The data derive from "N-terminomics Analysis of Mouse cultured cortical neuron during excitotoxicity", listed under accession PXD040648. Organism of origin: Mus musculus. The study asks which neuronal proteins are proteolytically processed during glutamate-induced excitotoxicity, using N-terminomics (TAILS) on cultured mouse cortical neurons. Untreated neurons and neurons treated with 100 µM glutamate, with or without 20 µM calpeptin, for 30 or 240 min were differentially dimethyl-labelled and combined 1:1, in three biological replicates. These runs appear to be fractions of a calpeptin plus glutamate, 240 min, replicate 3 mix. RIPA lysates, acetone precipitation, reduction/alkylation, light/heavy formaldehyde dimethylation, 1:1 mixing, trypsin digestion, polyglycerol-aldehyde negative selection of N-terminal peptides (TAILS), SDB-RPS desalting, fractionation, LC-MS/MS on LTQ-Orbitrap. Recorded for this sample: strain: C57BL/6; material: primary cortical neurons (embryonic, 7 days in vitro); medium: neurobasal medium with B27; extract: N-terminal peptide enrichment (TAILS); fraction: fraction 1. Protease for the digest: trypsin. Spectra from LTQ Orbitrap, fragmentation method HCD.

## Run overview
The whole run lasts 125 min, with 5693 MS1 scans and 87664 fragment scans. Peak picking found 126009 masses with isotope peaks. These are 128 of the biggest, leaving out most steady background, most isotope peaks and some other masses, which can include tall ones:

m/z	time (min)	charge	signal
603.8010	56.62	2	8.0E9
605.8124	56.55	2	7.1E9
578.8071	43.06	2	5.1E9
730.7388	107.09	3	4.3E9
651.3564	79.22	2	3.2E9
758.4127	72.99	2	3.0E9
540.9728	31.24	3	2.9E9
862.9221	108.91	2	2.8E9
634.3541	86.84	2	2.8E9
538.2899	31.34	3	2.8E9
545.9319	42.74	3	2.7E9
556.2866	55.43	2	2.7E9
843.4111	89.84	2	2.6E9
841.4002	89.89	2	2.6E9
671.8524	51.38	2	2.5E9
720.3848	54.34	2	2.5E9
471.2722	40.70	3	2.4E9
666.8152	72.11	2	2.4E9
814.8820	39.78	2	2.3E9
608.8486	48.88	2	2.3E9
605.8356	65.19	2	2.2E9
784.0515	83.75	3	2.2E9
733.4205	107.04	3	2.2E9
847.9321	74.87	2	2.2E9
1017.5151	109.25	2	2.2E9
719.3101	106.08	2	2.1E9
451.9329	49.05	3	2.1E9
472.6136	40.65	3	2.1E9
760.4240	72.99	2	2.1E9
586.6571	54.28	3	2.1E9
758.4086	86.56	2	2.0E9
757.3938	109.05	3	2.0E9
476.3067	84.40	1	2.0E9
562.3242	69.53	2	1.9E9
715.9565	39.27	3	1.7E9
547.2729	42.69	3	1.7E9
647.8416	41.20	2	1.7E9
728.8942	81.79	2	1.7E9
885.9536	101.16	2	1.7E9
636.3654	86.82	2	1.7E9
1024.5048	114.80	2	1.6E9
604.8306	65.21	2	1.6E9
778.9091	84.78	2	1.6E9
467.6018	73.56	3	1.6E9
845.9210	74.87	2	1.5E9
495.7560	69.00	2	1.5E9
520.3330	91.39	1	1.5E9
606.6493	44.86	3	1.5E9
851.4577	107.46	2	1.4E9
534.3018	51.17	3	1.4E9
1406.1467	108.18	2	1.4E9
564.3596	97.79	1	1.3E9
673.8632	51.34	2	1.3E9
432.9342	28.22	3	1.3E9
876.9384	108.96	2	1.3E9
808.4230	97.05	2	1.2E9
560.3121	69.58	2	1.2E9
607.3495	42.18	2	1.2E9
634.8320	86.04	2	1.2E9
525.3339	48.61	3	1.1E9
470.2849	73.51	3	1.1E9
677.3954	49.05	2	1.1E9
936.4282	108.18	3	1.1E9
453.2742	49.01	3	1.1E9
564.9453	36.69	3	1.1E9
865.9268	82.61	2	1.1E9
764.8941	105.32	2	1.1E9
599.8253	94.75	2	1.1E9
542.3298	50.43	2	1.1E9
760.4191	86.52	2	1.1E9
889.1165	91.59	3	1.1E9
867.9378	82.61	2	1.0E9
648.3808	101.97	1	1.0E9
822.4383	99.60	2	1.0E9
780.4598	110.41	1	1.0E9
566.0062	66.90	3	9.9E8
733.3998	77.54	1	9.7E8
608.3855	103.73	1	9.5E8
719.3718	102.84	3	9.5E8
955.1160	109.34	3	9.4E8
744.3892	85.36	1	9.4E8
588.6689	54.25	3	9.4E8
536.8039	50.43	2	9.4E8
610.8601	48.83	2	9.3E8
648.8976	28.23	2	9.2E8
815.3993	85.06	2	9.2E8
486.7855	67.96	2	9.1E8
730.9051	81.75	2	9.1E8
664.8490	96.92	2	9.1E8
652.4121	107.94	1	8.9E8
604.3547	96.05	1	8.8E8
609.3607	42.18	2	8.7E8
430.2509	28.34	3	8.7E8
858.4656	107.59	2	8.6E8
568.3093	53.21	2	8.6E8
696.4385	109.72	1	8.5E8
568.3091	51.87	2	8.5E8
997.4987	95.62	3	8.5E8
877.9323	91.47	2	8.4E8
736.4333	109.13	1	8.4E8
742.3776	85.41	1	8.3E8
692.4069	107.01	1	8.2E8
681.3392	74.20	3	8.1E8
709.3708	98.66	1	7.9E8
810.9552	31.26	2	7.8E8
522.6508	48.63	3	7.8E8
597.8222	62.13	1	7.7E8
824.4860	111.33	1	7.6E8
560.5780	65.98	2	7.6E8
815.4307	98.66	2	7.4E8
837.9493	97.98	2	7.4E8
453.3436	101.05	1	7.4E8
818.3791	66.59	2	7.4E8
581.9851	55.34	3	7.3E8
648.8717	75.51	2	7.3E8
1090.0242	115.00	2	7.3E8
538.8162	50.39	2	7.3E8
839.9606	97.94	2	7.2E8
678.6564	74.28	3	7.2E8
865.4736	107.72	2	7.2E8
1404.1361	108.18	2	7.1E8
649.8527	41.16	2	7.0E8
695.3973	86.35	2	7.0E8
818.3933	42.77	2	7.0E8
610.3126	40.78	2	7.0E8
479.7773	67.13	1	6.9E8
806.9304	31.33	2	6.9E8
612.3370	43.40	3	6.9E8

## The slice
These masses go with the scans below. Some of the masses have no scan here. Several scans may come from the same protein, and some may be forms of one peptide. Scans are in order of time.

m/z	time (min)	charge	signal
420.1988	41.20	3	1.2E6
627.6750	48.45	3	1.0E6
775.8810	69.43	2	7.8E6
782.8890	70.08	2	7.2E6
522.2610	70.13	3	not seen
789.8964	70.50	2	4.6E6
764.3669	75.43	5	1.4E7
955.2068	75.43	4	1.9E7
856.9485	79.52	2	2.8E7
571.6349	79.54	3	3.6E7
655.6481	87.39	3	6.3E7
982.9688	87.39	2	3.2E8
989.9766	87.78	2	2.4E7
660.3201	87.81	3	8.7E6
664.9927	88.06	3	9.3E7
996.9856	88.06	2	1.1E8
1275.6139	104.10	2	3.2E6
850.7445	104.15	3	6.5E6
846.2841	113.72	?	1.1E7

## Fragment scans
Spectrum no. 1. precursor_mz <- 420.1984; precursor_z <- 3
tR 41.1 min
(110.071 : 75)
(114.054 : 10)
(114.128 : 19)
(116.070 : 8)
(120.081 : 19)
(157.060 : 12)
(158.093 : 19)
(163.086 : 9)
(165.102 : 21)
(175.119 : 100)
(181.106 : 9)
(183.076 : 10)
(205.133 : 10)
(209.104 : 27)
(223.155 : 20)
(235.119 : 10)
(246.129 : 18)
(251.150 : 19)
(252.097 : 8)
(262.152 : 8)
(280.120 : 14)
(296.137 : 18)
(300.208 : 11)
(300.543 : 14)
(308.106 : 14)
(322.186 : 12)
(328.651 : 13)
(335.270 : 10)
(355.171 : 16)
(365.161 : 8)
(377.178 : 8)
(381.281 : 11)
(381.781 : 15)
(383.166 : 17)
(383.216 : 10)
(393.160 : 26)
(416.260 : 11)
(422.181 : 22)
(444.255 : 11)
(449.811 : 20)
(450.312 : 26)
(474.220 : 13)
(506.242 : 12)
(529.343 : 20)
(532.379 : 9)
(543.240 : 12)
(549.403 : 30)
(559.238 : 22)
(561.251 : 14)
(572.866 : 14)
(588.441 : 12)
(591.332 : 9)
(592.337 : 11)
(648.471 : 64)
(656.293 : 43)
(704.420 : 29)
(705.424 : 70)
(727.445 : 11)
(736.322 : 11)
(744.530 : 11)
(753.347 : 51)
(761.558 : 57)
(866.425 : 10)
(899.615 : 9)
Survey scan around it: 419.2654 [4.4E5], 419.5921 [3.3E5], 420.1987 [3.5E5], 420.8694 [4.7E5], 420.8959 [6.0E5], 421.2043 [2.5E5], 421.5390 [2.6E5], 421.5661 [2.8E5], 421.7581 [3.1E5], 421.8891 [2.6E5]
Annotated peaks:
- 110.071: imm H
- 120.081: imm F
- 158.093: y(1)-NH3
- 175.119: y(1)
- 205.133: a(2)
- 262.152: y(2)
- 280.120: y(4)^2
- 328.651: y(5)^2
- 365.161: a(3)
- 377.178: y(6)^2
- 393.160: b(3)
- 422.181: y(3)
- 506.242: b(4)
- 559.238: y(4)
- 656.293: y(5)
- 736.322: y(6)-NH3
- 753.347: y(6)
- 866.425: y(7)
Suggested sequence: (me2)-GFC(cam)LPPHC(cam)SR
P(correct): 90%
Source protein: Creatine kinase B-type (Ckb, Q04447)

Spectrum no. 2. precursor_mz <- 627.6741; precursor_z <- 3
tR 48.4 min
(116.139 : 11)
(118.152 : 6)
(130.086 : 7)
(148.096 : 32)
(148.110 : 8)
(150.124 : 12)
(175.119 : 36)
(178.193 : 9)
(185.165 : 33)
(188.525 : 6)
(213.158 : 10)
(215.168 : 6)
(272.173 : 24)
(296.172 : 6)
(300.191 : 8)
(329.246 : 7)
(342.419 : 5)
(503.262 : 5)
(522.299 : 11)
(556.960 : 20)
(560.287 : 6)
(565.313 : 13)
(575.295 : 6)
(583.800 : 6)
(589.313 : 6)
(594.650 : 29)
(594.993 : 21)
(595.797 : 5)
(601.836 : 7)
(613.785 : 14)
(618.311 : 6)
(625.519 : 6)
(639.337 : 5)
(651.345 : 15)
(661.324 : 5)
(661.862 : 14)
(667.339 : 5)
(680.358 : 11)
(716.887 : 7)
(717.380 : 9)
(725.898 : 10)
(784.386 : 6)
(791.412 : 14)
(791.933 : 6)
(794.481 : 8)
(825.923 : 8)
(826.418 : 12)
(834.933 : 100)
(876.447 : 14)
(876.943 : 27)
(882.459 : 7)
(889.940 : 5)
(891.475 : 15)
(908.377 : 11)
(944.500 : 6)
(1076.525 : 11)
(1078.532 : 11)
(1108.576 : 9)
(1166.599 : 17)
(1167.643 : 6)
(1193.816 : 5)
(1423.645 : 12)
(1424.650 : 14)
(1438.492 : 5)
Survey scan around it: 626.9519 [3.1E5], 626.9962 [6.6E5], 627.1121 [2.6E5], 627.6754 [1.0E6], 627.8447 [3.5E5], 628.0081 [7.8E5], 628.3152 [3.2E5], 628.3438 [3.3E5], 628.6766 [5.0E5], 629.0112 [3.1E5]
Annotated peaks:
- 175.119: y(1)
- 185.165: a(2)
- 213.158: b(2)
- 300.191: b(3)
- 503.262: internal-SMQK(me2)
- 522.299: y(4)
- 575.295: y(10)-NH3^2
- 583.800: y(10)^2
- 594.650: y(15)^3
- 651.345: y(5)
- 661.862: y(11)^2
- 680.358: b(12)^2
- 716.887: y(12)-H2O^2
- 717.380: y(12)-NH3^2
- 725.898: y(12)^2
- 791.412: y(13)^2
- 825.923: y(14)-H2O^2
- 826.418: y(14)-NH3^2
- 834.933: y(14)^2
- 882.459: y(15)-H2O^2
- 891.475: y(15)^2
- 1166.599: y(10)
Suggested sequence: VISMQK(me2)GGNMK(me2)EVFTR
P(correct): 90%
Source protein: Creatine kinase B-type (Ckb, Q04447)

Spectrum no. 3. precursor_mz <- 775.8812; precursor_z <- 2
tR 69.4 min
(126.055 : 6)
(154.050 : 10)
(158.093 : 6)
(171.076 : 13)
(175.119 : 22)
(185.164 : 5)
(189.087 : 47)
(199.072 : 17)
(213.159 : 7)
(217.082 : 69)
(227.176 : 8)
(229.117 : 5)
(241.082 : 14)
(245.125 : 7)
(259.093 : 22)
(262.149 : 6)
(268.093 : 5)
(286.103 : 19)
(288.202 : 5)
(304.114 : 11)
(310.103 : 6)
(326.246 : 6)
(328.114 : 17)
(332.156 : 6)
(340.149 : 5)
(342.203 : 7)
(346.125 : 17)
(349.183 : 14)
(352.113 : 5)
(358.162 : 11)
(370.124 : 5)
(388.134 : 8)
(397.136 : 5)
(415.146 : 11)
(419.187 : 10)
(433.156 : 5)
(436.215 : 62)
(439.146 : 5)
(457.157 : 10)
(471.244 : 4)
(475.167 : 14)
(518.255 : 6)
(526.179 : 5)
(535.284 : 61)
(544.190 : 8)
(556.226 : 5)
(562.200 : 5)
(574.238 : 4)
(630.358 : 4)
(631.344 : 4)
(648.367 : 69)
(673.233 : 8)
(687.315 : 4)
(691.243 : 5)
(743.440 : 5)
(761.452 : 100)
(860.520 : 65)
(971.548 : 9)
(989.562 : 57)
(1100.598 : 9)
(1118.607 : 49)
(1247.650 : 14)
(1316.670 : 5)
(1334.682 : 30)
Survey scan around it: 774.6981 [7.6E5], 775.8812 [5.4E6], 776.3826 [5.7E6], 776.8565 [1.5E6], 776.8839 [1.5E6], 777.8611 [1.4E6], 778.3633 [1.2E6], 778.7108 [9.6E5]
Annotated peaks:
- 158.093: y(1)-NH3
- 175.119: y(1)
- 185.164: internal-VL-CO
- 189.087: a(2)
- 199.072: b(2)-H2O
- 213.159: internal-VL
- 217.082: b(2)
- 227.176: internal-LL
- 229.117: internal-EV
- 241.082: internal-EE-H2O
- 245.125: y(2)-NH3
- 259.093: internal-EE
- 262.149: y(2)
- 286.103: b(3)-H2O
- 304.114: b(3)
- 326.246: internal-VLL
- 328.114: internal-ESE-H2O
- 332.156: y(3)-NH3
- 340.149: internal-EEV-H2O
- 342.203: internal-EVL
- 346.125: internal-ESE
- 349.183: y(3)
- 358.162: internal-EEV
- 370.124: internal-EEE-H2O
- 388.134: internal-EEE
- 415.146: b(4)-H2O
- 419.187: y(4)-NH3
- 433.156: b(4)
- 436.215: y(4)
- 471.244: internal-EEVL
- 475.167: internal-ESEE
- 518.255: y(5)-NH3
- 535.284: y(5)
- 544.190: b(5)-H2O
- 562.200: b(5)
- 630.358: y(6)-H2O
- 631.344: y(6)-NH3
- 648.367: y(6)
- 673.233: b(6)-H2O
- 691.243: b(6)
- 743.440: y(7)-H2O
- 761.452: y(7)
- 860.520: y(8)
- 971.548: y(9)-H2O
- 989.562: y(9)
- 1100.598: y(10)-H2O
- 1118.607: y(10)
- 1247.650: y(11)
- 1316.670: y(12)-H2O
- 1334.682: y(12)
Suggested sequence: SESEEEVLLVSSSR
P(correct): 99%
Source protein: Diphosphoinositol polyphosphate phosphohydrolase 1 (Nudt3, Q9JI46)

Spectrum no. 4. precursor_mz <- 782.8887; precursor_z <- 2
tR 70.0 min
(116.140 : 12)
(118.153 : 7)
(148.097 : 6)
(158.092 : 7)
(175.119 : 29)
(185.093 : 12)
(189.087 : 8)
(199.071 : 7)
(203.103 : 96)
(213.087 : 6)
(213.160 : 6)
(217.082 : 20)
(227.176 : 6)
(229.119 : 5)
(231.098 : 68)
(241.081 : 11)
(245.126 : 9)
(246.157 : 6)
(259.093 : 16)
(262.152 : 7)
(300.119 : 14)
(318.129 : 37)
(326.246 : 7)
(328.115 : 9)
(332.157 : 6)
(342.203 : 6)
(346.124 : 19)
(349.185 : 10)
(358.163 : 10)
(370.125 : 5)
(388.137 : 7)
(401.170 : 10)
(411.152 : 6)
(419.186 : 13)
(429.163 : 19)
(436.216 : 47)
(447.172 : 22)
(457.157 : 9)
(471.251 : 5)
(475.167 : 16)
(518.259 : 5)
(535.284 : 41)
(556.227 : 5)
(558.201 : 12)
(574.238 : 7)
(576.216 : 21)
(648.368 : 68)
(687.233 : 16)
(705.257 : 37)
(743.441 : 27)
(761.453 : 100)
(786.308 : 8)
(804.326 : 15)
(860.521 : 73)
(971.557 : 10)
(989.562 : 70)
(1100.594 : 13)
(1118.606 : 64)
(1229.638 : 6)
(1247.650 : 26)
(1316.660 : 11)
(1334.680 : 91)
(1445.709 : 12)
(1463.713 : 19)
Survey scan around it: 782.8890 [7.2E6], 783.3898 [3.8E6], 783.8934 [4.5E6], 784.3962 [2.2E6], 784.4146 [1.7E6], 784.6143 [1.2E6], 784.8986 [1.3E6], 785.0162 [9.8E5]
Against scan 3, this peptide measures about 14.01 Da heavier. The peaks in common include that scan's y(5), y(6), y(7), y(8), y(9), y(10), y(11) and y(12). Moved by the same mass: that scan's b(2) to 231.098, b(3) to 318.129, b(4) to 447.172, b(5) to 576.216, b(6) to 705.257.
Annotated peaks:
- 158.092: y(1)-NH3
- 175.119: y(1)
- 189.087: internal-SE-CO
- 199.071: internal-SE-H2O
- 203.103: a(2)
- 213.087: b(2)-H2O
- 213.160: internal-VL
- 217.082: internal-SE
- 227.176: internal-LL
- 229.119: internal-EV
- 231.098: b(2)
- 241.081: internal-EE-H2O
- 245.126: y(2)-NH3
- 259.093: internal-EE
- 262.152: y(2)
- 300.119: b(3)-H2O
- 318.129: b(3)
- 326.246: internal-VLL
- 328.115: internal-SEE-H2O
- 332.157: y(3)-NH3
- 342.203: internal-EVL
- 346.124: internal-SEE
- 349.185: y(3)
- 358.163: internal-EEV
- 370.125: internal-EEE-H2O
- 388.137: internal-EEE
- 419.186: y(4)-NH3
- 429.163: b(4)-H2O
- 436.216: y(4)
- 447.172: b(4)
- 475.167: internal-SEEE
- 518.259: y(5)-NH3
- 535.284: y(5)
- 558.201: b(5)-H2O
- 576.216: b(5)
- 648.368: y(6)
- 705.257: b(6)
- 743.441: y(7)-H2O
- 761.453: y(7)
- 804.326: b(7)
- 860.521: y(8)
- 971.557: y(9)-H2O
- 989.562: y(9)
- 1100.594: y(10)-H2O
- 1118.606: y(10)
- 1229.638: y(11)-H2O
- 1247.650: y(11)
- 1316.660: y(12)-H2O
- 1334.680: y(12)
Suggested sequence: SE(me)SEEEVLLVSSSR
P(correct): 85%
Source protein: Diphosphoinositol polyphosphate phosphohydrolase 1 (Nudt3, Q9JI46)

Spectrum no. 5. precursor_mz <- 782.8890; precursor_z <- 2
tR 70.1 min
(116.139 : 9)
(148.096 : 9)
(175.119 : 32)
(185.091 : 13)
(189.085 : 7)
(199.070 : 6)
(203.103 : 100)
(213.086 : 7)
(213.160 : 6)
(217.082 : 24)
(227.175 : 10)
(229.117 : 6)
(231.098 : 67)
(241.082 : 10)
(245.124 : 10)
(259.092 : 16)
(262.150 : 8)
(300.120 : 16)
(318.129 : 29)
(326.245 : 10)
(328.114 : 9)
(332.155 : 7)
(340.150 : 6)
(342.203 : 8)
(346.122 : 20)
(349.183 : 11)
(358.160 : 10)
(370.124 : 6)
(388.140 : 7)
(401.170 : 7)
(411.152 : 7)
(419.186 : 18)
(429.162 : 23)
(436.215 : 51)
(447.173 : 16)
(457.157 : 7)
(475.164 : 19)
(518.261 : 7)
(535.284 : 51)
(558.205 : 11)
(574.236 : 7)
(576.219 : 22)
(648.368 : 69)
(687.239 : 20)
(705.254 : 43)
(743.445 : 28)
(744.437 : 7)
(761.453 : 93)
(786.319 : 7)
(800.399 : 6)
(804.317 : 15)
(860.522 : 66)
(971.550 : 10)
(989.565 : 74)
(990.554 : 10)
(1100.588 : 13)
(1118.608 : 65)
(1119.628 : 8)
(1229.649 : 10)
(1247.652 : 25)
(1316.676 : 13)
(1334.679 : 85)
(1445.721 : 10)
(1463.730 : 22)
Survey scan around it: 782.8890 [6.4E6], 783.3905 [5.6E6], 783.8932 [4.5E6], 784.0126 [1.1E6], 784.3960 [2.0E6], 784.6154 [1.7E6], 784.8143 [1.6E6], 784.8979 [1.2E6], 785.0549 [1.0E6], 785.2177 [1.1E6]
The same precursor as scan 4 and at about the same time. Shared peaks include that scan's y(5), y(6), y(7), y(8), y(9), y(10), y(11) and y(12).
Annotated peaks:
- 175.119: y(1)
- 189.085: internal-SE-CO
- 199.070: internal-SE-H2O
- 203.103: a(2)
- 213.086: b(2)-H2O
- 213.160: internal-VL
- 217.082: internal-SE
- 227.175: internal-LL
- 229.117: internal-EV
- 231.098: b(2)
- 241.082: internal-EE-H2O
- 245.124: y(2)-NH3
- 259.092: internal-EE
- 262.150: y(2)
- 300.120: b(3)-H2O
- 318.129: b(3)
- 326.245: internal-VLL
- 328.114: internal-SEE-H2O
- 332.155: y(3)-NH3
- 340.150: internal-EEV-H2O
- 342.203: internal-EVL
- 346.122: internal-SEE
- 349.183: y(3)
- 358.160: internal-EEV
- 419.186: y(4)-NH3
- 429.162: b(4)-H2O
- 436.215: y(4)
- 447.173: b(4)
- 475.164: internal-SEEE
- 518.261: y(5)-NH3
- 535.284: y(5)
- 558.205: b(5)-H2O
- 576.219: b(5)
- 648.368: y(6)
- 687.239: b(6)-H2O
- 705.254: b(6)
- 743.445: y(7)-H2O
- 761.453: y(7)
- 786.319: b(7)-H2O
- 804.317: b(7)
- 860.522: y(8)
- 971.550: y(9)-H2O
- 989.565: y(9)
- 1100.588: y(10)-H2O
- 1118.608: y(10)
- 1229.649: y(11)-H2O
- 1247.652: y(11)
- 1316.676: y(12)-H2O
- 1334.679: y(12)
Suggested sequence: SE(me)SEEEVLLVSSSR
P(correct): 85%
Source protein: Diphosphoinositol polyphosphate phosphohydrolase 1 (Nudt3, Q9JI46)

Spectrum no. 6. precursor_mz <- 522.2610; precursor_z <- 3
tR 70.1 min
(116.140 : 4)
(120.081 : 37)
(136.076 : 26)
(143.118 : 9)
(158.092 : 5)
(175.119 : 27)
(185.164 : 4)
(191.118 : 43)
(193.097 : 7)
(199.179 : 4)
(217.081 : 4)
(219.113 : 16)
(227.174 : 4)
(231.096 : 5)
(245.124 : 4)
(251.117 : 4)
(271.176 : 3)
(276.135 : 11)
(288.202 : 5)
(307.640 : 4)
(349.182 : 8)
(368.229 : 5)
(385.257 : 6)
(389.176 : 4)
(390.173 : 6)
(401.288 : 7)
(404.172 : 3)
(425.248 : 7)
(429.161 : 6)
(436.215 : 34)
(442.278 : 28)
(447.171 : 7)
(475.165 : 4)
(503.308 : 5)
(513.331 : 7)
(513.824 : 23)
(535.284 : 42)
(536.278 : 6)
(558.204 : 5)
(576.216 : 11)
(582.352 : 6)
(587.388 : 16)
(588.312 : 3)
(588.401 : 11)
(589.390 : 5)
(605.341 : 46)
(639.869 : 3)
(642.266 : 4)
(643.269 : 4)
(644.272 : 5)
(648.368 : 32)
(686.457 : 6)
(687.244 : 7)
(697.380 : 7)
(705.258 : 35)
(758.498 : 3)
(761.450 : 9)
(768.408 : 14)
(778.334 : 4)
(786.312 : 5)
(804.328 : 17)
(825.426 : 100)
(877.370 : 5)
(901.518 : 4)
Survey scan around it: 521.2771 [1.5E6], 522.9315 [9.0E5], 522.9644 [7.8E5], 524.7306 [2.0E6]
The same neutral mass as scan 4, in a different charge state and at about the same time. The peaks in common include that scan's b(6), b(7), y(1), y(3), y(4), y(5), y(6) and y(7).
Annotated peaks:
- 158.092: y(1)-NH3
- 175.119: y(1)
- 231.096: b(2)
- 245.124: y(2)-NH3
- 349.182: y(3)
- 429.161: b(4)-H2O
- 436.215: y(4)
- 447.171: b(4)
- 475.165: internal-SEEE
- 535.284: y(5)
- 558.204: b(5)-H2O
- 576.216: b(5)
- 648.368: y(6)
- 687.244: b(6)-H2O
- 705.258: b(6)
- 761.450: y(7)
- 786.312: b(7)-H2O
- 804.328: b(7)
Suggested sequence: SE(me)SEEEVLLVSSSR
P(correct): 55%
Alternatives: SESE(me)EEVLLVSSSR 30%
These differ only in where the modification sits.
Source protein: Diphosphoinositol polyphosphate phosphohydrolase 1 (Nudt3, Q9JI46)

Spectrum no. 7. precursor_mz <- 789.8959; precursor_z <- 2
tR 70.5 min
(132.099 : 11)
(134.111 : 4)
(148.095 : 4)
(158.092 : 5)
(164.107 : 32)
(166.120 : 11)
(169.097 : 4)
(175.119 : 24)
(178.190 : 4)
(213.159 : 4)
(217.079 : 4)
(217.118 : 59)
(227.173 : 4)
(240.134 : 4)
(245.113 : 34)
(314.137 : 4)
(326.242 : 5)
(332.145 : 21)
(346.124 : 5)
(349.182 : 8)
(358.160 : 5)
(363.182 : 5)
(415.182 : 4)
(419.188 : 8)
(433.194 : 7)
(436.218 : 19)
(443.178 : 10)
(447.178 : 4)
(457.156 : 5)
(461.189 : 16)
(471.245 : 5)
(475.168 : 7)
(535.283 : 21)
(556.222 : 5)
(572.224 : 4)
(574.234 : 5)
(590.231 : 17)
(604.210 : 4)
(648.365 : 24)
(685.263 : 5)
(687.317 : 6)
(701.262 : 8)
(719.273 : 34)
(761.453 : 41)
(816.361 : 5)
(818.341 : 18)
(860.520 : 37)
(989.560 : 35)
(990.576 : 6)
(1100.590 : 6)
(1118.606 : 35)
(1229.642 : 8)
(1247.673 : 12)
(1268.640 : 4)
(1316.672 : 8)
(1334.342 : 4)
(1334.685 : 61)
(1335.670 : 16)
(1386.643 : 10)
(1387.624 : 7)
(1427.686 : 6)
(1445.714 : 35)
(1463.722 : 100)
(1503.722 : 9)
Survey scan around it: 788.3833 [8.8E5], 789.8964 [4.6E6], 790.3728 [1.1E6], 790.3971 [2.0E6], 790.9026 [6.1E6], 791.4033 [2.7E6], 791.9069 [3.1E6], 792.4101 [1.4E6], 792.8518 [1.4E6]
Against scan 3, the neutral mass is about 28.03 Da heavier. Shared peaks include scan 3's y(4), y(5), y(6), y(7), y(8), y(9), y(10) and y(12). Moved by the same mass: that scan's b(2) to 245.113, b(3) to 332.145, b(4) to 461.189, b(5) to 590.231, b(6) to 719.273.
Annotated peaks:
- 158.092: y(1)-NH3
- 175.119: y(1)
- 213.159: internal-VL
- 217.118: a(2)
- 227.173: internal-LL
- 245.113: b(2)
- 314.137: b(3)-H2O
- 326.242: internal-VLL
- 332.145: b(3)
- 346.124: internal-ESE
- 349.182: y(3)
- 358.160: internal-EEV
- 419.188: y(4)-NH3
- 433.194: a(4)
- 436.218: y(4)
- 443.178: b(4)-H2O
- 461.189: b(4)
- 471.245: internal-EEVL
- 475.168: internal-ESEE
- 535.283: y(5)
- 572.224: b(5)-H2O
- 590.231: b(5)
- 648.365: y(6)
- 701.262: b(6)-H2O
- 719.273: b(6)
- 761.453: y(7)
- 818.341: b(7)
- 860.520: y(8)
- 989.560: y(9)
- 1100.590: y(10)-H2O
- 1118.606: y(10)
- 1229.642: y(11)-H2O
- 1316.672: y(12)-H2O
- 1334.685: y(12)
- 1445.714: y(13)-H2O
- 1463.722: y(13)
Suggested sequence: (me2)-SESEEEVLLVSSSR
P(correct): 90%
Source protein: Diphosphoinositol polyphosphate phosphohydrolase 1 (Nudt3, Q9JI46)

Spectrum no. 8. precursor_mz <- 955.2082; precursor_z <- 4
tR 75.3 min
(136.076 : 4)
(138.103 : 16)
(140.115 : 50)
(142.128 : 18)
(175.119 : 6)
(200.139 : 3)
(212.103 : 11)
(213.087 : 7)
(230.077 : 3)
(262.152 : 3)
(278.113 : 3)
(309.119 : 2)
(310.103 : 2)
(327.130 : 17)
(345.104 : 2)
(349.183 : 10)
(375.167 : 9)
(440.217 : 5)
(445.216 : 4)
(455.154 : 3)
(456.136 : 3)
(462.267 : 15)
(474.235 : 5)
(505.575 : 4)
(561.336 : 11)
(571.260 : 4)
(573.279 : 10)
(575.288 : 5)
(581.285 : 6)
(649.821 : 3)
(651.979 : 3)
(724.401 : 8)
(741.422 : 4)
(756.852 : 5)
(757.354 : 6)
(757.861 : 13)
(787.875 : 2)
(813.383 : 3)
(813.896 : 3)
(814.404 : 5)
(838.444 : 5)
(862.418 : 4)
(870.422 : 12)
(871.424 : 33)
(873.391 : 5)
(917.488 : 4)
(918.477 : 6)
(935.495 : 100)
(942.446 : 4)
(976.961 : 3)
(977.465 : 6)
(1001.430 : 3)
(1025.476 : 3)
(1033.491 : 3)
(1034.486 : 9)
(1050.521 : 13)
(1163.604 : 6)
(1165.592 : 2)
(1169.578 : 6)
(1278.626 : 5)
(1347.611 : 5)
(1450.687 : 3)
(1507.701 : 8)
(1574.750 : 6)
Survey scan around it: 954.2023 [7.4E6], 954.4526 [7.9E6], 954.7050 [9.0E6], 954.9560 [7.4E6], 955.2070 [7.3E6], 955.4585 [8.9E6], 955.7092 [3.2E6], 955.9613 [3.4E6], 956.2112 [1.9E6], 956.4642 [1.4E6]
Annotated peaks:
- 136.076: imm Y
- 142.128: a(1)
- 175.119: y(1)
- 212.103: internal-NP
- 213.087: internal-PD
- 230.077: internal-DN
- 262.152: y(2)
- 278.113: internal-NY
- 327.130: internal-NPD
- 345.104: internal-GGDD
- 349.183: y(3)
- 375.167: internal-PNY
- 440.217: internal-DLNP
- 462.267: y(4)
- 474.235: internal-PNYV
- 561.336: y(5)
- 575.288: b(5)
- 724.401: y(6)
- 838.444: y(7)
- 917.488: y(8)-H2O
- 918.477: y(8)-NH3
- 935.495: y(8)
- 1033.491: y(9)-NH3
- 1050.521: y(9)
- 1163.604: y(10)
- 1278.626: y(11)
- 1450.687: y(13)
- 1507.701: y(14)
Suggested sequence: (me2+4)-HGGYQPSDEHK(me2+4)TDLNPDNLQGGDDLDPNYVLSSR
P(correct): 40%
Source protein: Creatine kinase B-type (Ckb, Q04447), if the peptide is right

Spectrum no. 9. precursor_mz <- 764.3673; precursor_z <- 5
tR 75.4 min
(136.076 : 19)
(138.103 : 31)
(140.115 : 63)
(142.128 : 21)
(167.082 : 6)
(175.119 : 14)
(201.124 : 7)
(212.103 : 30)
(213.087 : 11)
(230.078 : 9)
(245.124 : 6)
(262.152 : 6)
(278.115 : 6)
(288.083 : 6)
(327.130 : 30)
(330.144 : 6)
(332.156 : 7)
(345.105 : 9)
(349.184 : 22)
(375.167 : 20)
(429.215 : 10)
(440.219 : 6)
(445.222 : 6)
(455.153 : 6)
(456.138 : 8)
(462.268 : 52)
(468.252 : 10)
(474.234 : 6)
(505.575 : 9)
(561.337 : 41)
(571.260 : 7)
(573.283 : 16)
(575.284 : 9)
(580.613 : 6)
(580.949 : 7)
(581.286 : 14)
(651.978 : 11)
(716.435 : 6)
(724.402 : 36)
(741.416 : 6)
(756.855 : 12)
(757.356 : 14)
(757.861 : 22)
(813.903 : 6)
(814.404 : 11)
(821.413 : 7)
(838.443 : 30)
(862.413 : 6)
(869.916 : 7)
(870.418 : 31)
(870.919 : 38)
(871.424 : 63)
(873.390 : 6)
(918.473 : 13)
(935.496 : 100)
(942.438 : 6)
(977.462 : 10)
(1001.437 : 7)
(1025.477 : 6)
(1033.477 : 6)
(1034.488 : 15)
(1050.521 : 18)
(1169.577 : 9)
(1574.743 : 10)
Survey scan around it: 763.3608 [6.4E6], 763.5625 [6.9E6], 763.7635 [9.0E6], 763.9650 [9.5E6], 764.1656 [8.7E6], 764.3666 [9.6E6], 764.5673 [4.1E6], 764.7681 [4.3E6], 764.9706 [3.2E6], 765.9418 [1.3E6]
Annotated peaks:
- 136.076: imm Y
- 142.128: a(1)
- 175.119: y(1)
- 201.124: internal-LS
- 212.103: internal-NP
- 213.087: internal-PD
- 230.078: internal-DN
- 245.124: y(2)-NH3
- 262.152: y(2)
- 278.115: internal-NY
- 288.083: internal-GDD
- 327.130: internal-NPD
- 332.156: y(3)-NH3
- 345.105: internal-GGDD
- 349.184: y(3)
- 375.167: internal-PNY
- 429.215: b(4)-H2O
- 462.268: y(4)
- 468.252: y(8)^2
- 474.234: internal-PNYV
- 561.337: y(5)
- 575.284: b(5)
- 724.402: y(6)
- 821.413: y(7)-NH3
- 838.443: y(7)
- 918.473: y(8)-NH3
- 935.496: y(8)
- 1050.521: y(9)
Suggested sequence: (me2+4)-HGGYQPSDEHK(me2+4)TDLNPDNLQGGDDLDPNYVLSSR
P(correct): 40%
Source protein: Creatine kinase B-type (Ckb, Q04447), if the peptide is right

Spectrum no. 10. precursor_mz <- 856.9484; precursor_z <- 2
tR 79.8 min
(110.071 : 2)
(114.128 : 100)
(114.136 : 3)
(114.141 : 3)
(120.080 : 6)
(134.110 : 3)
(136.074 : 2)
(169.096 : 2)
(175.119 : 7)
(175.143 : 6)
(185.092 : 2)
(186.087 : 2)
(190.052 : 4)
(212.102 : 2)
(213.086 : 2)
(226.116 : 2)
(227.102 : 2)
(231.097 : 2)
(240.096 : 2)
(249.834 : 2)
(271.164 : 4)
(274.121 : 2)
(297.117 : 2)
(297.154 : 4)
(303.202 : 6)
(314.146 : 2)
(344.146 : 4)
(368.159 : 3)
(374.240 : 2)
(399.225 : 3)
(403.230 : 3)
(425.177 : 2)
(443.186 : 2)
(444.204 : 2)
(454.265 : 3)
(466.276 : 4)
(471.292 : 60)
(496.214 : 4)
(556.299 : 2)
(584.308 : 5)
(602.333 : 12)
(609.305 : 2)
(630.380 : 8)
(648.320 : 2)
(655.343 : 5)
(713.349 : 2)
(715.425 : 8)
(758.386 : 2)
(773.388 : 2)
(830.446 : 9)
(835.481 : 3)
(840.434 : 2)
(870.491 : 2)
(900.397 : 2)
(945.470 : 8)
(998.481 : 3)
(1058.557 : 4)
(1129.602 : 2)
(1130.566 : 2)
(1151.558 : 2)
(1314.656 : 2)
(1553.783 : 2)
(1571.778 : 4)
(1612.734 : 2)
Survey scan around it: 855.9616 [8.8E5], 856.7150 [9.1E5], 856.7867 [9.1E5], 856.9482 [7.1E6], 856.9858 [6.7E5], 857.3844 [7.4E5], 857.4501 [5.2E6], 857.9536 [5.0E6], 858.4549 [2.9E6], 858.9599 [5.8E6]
Annotated peaks:
- 114.128: a(1)
- 169.096: internal-PA
- 175.143: y(1)
- 186.087: internal-QG
- 271.164: b(2)
- 297.154: internal-PAQ
- 303.202: y(2)
- 314.146: internal-QGQ
- 344.146: internal-IDD
- 374.240: y(3)
- 399.225: b(3)
- 443.186: internal-EQGQ
- 454.265: y(4)-NH3
- 471.292: y(4)
- 556.299: y(10)-H2O^2
- 584.308: b(5)
- 602.333: y(5)
- 655.343: b(6)
- 713.349: y(13)-NH3^2
- 715.425: y(6)
- 830.446: y(7)
- 945.470: y(8)
- 998.481: b(9)
- 1058.557: y(9)
- 1129.602: y(10)
- 1314.656: y(12)
- 1553.783: y(14)-H2O
- 1571.778: y(14)
Suggested sequence: (me2)-LEQGQAIDDLMPAQK(me2)
P(correct): 90%
Source protein: Creatine kinase B-type (Ckb, Q04447)

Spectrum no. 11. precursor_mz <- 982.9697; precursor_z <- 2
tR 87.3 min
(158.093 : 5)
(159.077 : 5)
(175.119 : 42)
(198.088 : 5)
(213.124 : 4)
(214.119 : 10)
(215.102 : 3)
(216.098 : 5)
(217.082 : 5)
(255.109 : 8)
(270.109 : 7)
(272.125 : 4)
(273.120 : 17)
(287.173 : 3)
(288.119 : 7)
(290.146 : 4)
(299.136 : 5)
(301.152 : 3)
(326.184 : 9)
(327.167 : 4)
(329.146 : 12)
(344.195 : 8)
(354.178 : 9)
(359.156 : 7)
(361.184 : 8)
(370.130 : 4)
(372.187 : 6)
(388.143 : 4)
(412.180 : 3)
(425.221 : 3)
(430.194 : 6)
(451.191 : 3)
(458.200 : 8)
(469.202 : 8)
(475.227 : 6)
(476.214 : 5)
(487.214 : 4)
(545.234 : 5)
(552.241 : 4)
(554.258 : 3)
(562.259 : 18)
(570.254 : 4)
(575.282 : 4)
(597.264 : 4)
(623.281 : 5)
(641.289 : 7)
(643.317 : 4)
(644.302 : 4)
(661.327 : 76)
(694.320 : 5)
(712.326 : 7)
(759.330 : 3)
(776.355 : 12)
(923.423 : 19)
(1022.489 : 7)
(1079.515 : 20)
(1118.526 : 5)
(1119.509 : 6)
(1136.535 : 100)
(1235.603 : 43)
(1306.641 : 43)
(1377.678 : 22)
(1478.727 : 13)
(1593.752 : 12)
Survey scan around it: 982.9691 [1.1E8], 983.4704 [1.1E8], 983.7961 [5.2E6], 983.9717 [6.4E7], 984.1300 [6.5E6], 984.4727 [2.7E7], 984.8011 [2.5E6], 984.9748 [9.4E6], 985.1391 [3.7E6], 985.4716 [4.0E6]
Annotated peaks:
- 158.093: y(1)-NH3
- 159.077: b(2)
- 175.119: y(1)
- 198.088: b(3)-H2O
- 214.119: internal-GGV
- 215.102: internal-VD
- 216.098: b(3)
- 217.082: internal-DT
- 255.109: b(4)-H2O
- 270.109: internal-DTA-H2O
- 272.125: internal-GVD
- 273.120: b(4)
- 288.119: internal-DTA
- 290.146: y(2)
- 301.152: internal-VSN
- 329.146: internal-GGVD
- 344.195: a(5)
- 354.178: b(5)-H2O
- 359.156: internal-DTAA
- 361.184: y(3)
- 372.187: b(5)
- 458.200: y(4)-NH3
- 469.202: b(6)-H2O
- 475.227: y(4)
- 487.214: b(6)
- 545.234: y(5)-NH3
- 562.259: y(5)
- 570.254: b(7)-H2O
- 641.289: b(8)-H2O
- 643.317: y(6)-H2O
- 644.302: y(6)-NH3
- 661.327: y(6)
- 712.326: b(9)-H2O
- 759.330: y(7)-NH3
- 776.355: y(7)
- 923.423: y(8)
- 1022.489: y(9)
- 1079.515: y(10)
- 1118.526: y(11)-H2O
- 1119.509: y(11)-NH3
- 1136.535: y(11)
- 1235.603: y(12)
- 1306.641: y(13)
- 1377.678: y(14)
- 1478.727: y(15)
- 1593.752: y(16)
Suggested sequence: GTGGVDTAAVGGVFDVSNADR
P(correct): 99%
Source protein: Creatine kinase B-type (Ckb, Q04447)

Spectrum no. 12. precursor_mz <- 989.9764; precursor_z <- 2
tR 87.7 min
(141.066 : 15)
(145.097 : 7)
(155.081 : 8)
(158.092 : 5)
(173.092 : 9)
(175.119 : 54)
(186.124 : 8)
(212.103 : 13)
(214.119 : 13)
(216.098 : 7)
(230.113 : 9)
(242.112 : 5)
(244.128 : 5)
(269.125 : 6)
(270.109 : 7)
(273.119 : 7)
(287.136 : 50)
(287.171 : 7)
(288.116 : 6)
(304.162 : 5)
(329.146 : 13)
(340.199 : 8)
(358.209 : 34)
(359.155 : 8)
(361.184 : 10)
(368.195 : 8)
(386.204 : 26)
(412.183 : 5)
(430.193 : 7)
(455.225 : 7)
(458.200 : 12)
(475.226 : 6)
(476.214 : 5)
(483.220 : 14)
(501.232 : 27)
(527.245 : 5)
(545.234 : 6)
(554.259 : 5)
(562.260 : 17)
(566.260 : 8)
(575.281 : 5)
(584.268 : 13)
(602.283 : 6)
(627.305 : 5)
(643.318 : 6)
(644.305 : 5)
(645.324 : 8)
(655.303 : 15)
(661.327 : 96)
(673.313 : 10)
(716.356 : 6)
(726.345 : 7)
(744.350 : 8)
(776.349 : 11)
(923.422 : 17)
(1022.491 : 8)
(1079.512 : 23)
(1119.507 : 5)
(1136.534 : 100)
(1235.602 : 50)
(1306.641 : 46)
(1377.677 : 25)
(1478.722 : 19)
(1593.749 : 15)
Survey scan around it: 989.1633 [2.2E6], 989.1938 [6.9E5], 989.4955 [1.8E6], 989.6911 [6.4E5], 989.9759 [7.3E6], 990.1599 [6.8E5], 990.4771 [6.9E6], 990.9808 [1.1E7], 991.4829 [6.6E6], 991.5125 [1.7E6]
Annotated peaks: -
Suggested sequence: no peptide assigned

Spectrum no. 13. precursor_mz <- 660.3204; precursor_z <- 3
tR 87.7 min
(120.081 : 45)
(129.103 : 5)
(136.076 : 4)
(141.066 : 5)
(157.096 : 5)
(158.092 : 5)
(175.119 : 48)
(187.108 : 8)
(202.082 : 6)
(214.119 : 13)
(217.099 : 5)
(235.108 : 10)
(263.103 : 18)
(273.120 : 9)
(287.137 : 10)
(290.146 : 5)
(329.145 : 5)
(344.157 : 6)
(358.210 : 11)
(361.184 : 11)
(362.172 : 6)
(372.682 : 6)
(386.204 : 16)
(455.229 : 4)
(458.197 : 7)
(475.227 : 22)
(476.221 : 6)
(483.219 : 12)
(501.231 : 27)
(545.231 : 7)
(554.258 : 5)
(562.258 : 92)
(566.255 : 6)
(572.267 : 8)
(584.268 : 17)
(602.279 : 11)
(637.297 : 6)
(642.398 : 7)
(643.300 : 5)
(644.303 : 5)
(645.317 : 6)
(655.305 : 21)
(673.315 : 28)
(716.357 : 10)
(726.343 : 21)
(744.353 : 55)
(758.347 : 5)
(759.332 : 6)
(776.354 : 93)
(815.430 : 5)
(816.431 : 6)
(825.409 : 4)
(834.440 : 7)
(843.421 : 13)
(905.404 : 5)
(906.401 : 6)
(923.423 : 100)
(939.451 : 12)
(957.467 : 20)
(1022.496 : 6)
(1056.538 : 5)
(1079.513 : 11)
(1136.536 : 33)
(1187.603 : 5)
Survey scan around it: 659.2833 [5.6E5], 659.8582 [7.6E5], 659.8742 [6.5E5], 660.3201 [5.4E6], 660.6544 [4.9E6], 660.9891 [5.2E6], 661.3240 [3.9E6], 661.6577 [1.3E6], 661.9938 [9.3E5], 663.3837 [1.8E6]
Annotated peaks: -
Suggested sequence: unidentified

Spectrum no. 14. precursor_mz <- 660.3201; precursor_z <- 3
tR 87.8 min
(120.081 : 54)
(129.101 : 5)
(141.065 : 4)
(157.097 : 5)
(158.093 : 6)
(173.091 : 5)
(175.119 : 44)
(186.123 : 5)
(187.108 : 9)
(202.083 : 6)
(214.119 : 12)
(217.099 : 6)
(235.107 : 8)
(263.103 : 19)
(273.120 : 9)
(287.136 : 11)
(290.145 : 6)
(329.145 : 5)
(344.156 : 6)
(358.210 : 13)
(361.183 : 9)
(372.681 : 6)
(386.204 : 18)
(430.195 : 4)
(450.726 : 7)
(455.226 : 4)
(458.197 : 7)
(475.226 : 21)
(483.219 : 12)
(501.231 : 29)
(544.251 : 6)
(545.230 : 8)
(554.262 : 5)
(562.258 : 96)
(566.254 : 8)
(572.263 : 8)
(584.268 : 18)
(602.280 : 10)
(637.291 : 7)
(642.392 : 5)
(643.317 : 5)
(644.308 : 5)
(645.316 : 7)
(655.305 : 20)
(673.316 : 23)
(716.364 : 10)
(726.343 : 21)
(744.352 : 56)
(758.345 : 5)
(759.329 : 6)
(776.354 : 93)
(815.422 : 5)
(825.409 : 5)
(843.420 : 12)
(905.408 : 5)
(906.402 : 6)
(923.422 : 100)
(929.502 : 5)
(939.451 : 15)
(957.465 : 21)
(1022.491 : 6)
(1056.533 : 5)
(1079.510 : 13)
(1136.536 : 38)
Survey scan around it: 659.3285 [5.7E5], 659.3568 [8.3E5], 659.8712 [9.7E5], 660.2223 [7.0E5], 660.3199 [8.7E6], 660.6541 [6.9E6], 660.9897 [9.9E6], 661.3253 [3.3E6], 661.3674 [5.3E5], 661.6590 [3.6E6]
Annotated peaks: -
Suggested sequence: no reliable match

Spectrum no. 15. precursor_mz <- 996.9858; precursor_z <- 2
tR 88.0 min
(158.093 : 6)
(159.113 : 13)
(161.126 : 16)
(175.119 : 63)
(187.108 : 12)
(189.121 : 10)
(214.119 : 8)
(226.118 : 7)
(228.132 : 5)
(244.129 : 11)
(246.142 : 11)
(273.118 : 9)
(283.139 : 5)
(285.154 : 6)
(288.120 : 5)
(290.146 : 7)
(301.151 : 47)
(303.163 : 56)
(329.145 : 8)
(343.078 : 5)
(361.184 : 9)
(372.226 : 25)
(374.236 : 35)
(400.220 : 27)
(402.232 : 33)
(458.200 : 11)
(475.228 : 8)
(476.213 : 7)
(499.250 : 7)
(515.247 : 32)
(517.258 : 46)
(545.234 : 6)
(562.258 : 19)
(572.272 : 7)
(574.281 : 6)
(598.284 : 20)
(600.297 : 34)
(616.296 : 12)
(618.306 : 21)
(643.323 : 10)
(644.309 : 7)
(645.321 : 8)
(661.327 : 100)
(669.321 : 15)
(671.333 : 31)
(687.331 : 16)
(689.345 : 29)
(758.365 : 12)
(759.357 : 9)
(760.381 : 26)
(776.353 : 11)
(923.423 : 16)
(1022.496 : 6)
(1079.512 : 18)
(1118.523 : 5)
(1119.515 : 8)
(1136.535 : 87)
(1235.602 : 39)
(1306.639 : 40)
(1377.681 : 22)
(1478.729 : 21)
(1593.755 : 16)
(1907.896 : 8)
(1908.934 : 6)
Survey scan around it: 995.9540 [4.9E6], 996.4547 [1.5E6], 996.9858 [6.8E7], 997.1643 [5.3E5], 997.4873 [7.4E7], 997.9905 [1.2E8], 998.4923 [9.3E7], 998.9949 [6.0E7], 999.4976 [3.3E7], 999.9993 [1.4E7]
Relative to scan 11, the neutral mass is about 28.03 Da heavier. Recurring here: scan 11's y(9), y(10), y(11), y(12), y(13), y(14), y(15) and y(16). Shifted by that mass: scan 11's b(2) to 187.108, b(3) to 244.129, b(4) to 301.151, b(5) to 400.220, b(6) to 515.247.
Annotated peaks:
- 158.093: y(1)-NH3
- 159.113: a(2)
- 175.119: y(1)
- 187.108: b(2)
- 214.119: internal-GGV
- 226.118: b(3)-H2O
- 228.132: internal-AVG
- 244.129: b(3)
- 273.118: y(2)-NH3
- 283.139: b(4)-H2O
- 285.154: internal-AVGG
- 288.120: internal-DTA
- 290.146: y(2)
- 301.151: b(4)
- 329.145: internal-GGVD
- 361.184: y(3)
- 372.226: a(5)
- 400.220: b(5)
- 458.200: y(4)-NH3
- 475.228: y(4)
- 515.247: b(6)
- 545.234: y(5)-NH3
- 562.258: y(5)
- 598.284: b(7)-H2O
- 616.296: b(7)
- 618.306: y(12)^2
- 643.323: y(6)-H2O
- 661.327: y(6)
- 669.321: b(8)-H2O
- 687.331: b(8)
- 689.345: y(14)^2
- 758.365: b(9)
- 776.353: y(7)
- 923.423: y(8)
- 1022.496: y(9)
- 1079.512: y(10)
- 1118.523: y(11)-H2O
- 1119.515: y(11)-NH3
- 1136.535: y(11)
- 1235.602: y(12)
- 1306.639: y(13)
- 1377.681: y(14)
- 1478.729: y(15)
- 1593.755: y(16)
- 1907.896: y(20)
Suggested sequence: (me2)-GTGGVDTAAVGGVFDVSNADR
P(correct): 90%
Source protein: Creatine kinase B-type (Ckb, Q04447)

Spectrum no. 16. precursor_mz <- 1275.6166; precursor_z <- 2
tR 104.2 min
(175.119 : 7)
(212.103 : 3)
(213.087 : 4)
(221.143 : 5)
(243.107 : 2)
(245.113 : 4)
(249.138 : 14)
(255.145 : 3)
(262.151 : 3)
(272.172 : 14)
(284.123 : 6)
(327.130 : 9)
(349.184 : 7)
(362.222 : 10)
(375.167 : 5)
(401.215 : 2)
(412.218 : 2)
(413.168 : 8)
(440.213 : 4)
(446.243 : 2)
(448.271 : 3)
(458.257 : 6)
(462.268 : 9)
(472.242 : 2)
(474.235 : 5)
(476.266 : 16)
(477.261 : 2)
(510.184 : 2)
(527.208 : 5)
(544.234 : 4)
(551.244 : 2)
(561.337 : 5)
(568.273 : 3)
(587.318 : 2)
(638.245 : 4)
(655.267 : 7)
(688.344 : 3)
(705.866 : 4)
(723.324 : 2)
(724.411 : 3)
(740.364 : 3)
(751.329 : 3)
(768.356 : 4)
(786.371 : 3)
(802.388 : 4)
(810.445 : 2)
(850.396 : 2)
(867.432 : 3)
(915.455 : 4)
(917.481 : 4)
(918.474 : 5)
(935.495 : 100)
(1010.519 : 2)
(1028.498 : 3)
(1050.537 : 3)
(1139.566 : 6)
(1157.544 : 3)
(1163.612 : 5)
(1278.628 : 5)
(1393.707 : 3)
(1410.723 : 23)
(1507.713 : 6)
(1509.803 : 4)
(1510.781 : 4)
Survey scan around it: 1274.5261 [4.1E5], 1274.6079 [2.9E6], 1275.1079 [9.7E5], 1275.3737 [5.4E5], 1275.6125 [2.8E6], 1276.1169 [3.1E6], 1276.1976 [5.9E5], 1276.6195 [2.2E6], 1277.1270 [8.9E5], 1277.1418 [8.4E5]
Annotated peaks:
- 175.119: y(1)
- 212.103: internal-NP
- 213.087: internal-PD
- 221.143: a(2)
- 243.107: internal-QGG
- 249.138: b(2)
- 262.151: y(2)
- 327.130: internal-NPD
- 349.184: y(3)
- 362.222: b(3)
- 375.167: internal-PNY
- 440.213: internal-DLNP
- 448.271: a(4)
- 458.257: b(4)-H2O
- 462.268: y(4)
- 474.235: internal-PNYV
- 476.266: b(4)
- 561.337: y(5)
- 568.273: internal-PDNLQ
- 587.318: internal-PNYVL
- 688.344: b(6)
- 802.388: b(7)
- 917.481: y(8)-H2O
- 918.474: y(8)-NH3
- 935.495: y(8)
- 1139.566: b(11)-H2O
- 1163.612: y(10)
- 1278.628: y(11)
- 1507.713: y(14)
Suggested sequence: (me2+4)-TDLNPDNLQGGDDLDPNYVLSSR
P(correct): 90%
Source protein: Creatine kinase B-type (Ckb, Q04447)

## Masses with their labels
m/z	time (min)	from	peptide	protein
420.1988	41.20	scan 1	(me2)-GFC(cam)LPPHC(cam)SR	Ckb
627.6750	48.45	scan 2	VISMQK(me2)GGNMK(me2)EVFTR	Ckb
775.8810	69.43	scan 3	SESEEEVLLVSSSR	Nudt3
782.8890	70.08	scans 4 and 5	SE(me)SEEEVLLVSSSR	Nudt3
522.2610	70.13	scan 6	SE(me)SEEEVLLVSSSR (site uncertain)	Nudt3
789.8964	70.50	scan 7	(me2)-SESEEEVLLVSSSR	Nudt3
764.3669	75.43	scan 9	(me2+4)-HGGYQPSDEHK(me2+4)TDLNPDNLQGGDDLDPNYVLSSR (only a guess)	Ckb, if the peptide is right
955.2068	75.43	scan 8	(me2+4)-HGGYQPSDEHK(me2+4)TDLNPDNLQGGDDLDPNYVLSSR (only a guess)	Ckb, if the peptide is right
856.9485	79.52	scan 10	(me2)-LEQGQAIDDLMPAQK(me2)	Ckb
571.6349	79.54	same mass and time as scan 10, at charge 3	(me2)-LEQGQAIDDLMPAQK(me2)	Ckb
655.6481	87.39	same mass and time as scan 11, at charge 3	GTGGVDTAAVGGVFDVSNADR	Ckb
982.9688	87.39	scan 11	GTGGVDTAAVGGVFDVSNADR	Ckb
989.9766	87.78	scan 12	unlabelled	-
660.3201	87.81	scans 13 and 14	unlabelled	-
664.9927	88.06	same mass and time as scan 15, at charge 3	(me2)-GTGGVDTAAVGGVFDVSNADR	Ckb
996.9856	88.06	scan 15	(me2)-GTGGVDTAAVGGVFDVSNADR	Ckb
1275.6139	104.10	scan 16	(me2+4)-TDLNPDNLQGGDDLDPNYVLSSR	Ckb
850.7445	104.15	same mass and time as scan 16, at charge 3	(me2+4)-TDLNPDNLQGGDDLDPNYVLSSR	Ckb
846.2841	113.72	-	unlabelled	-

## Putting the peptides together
- Scans 1, 2, 10, 11, 15 and 16: 5 peptides of Creatine kinase B-type (Ckb, Q04447). These scans cover residues 108-130, 139-148, 237-252, 321-341 and 367-381 of its 381 residues. Scans 8 and 9 may belong here too.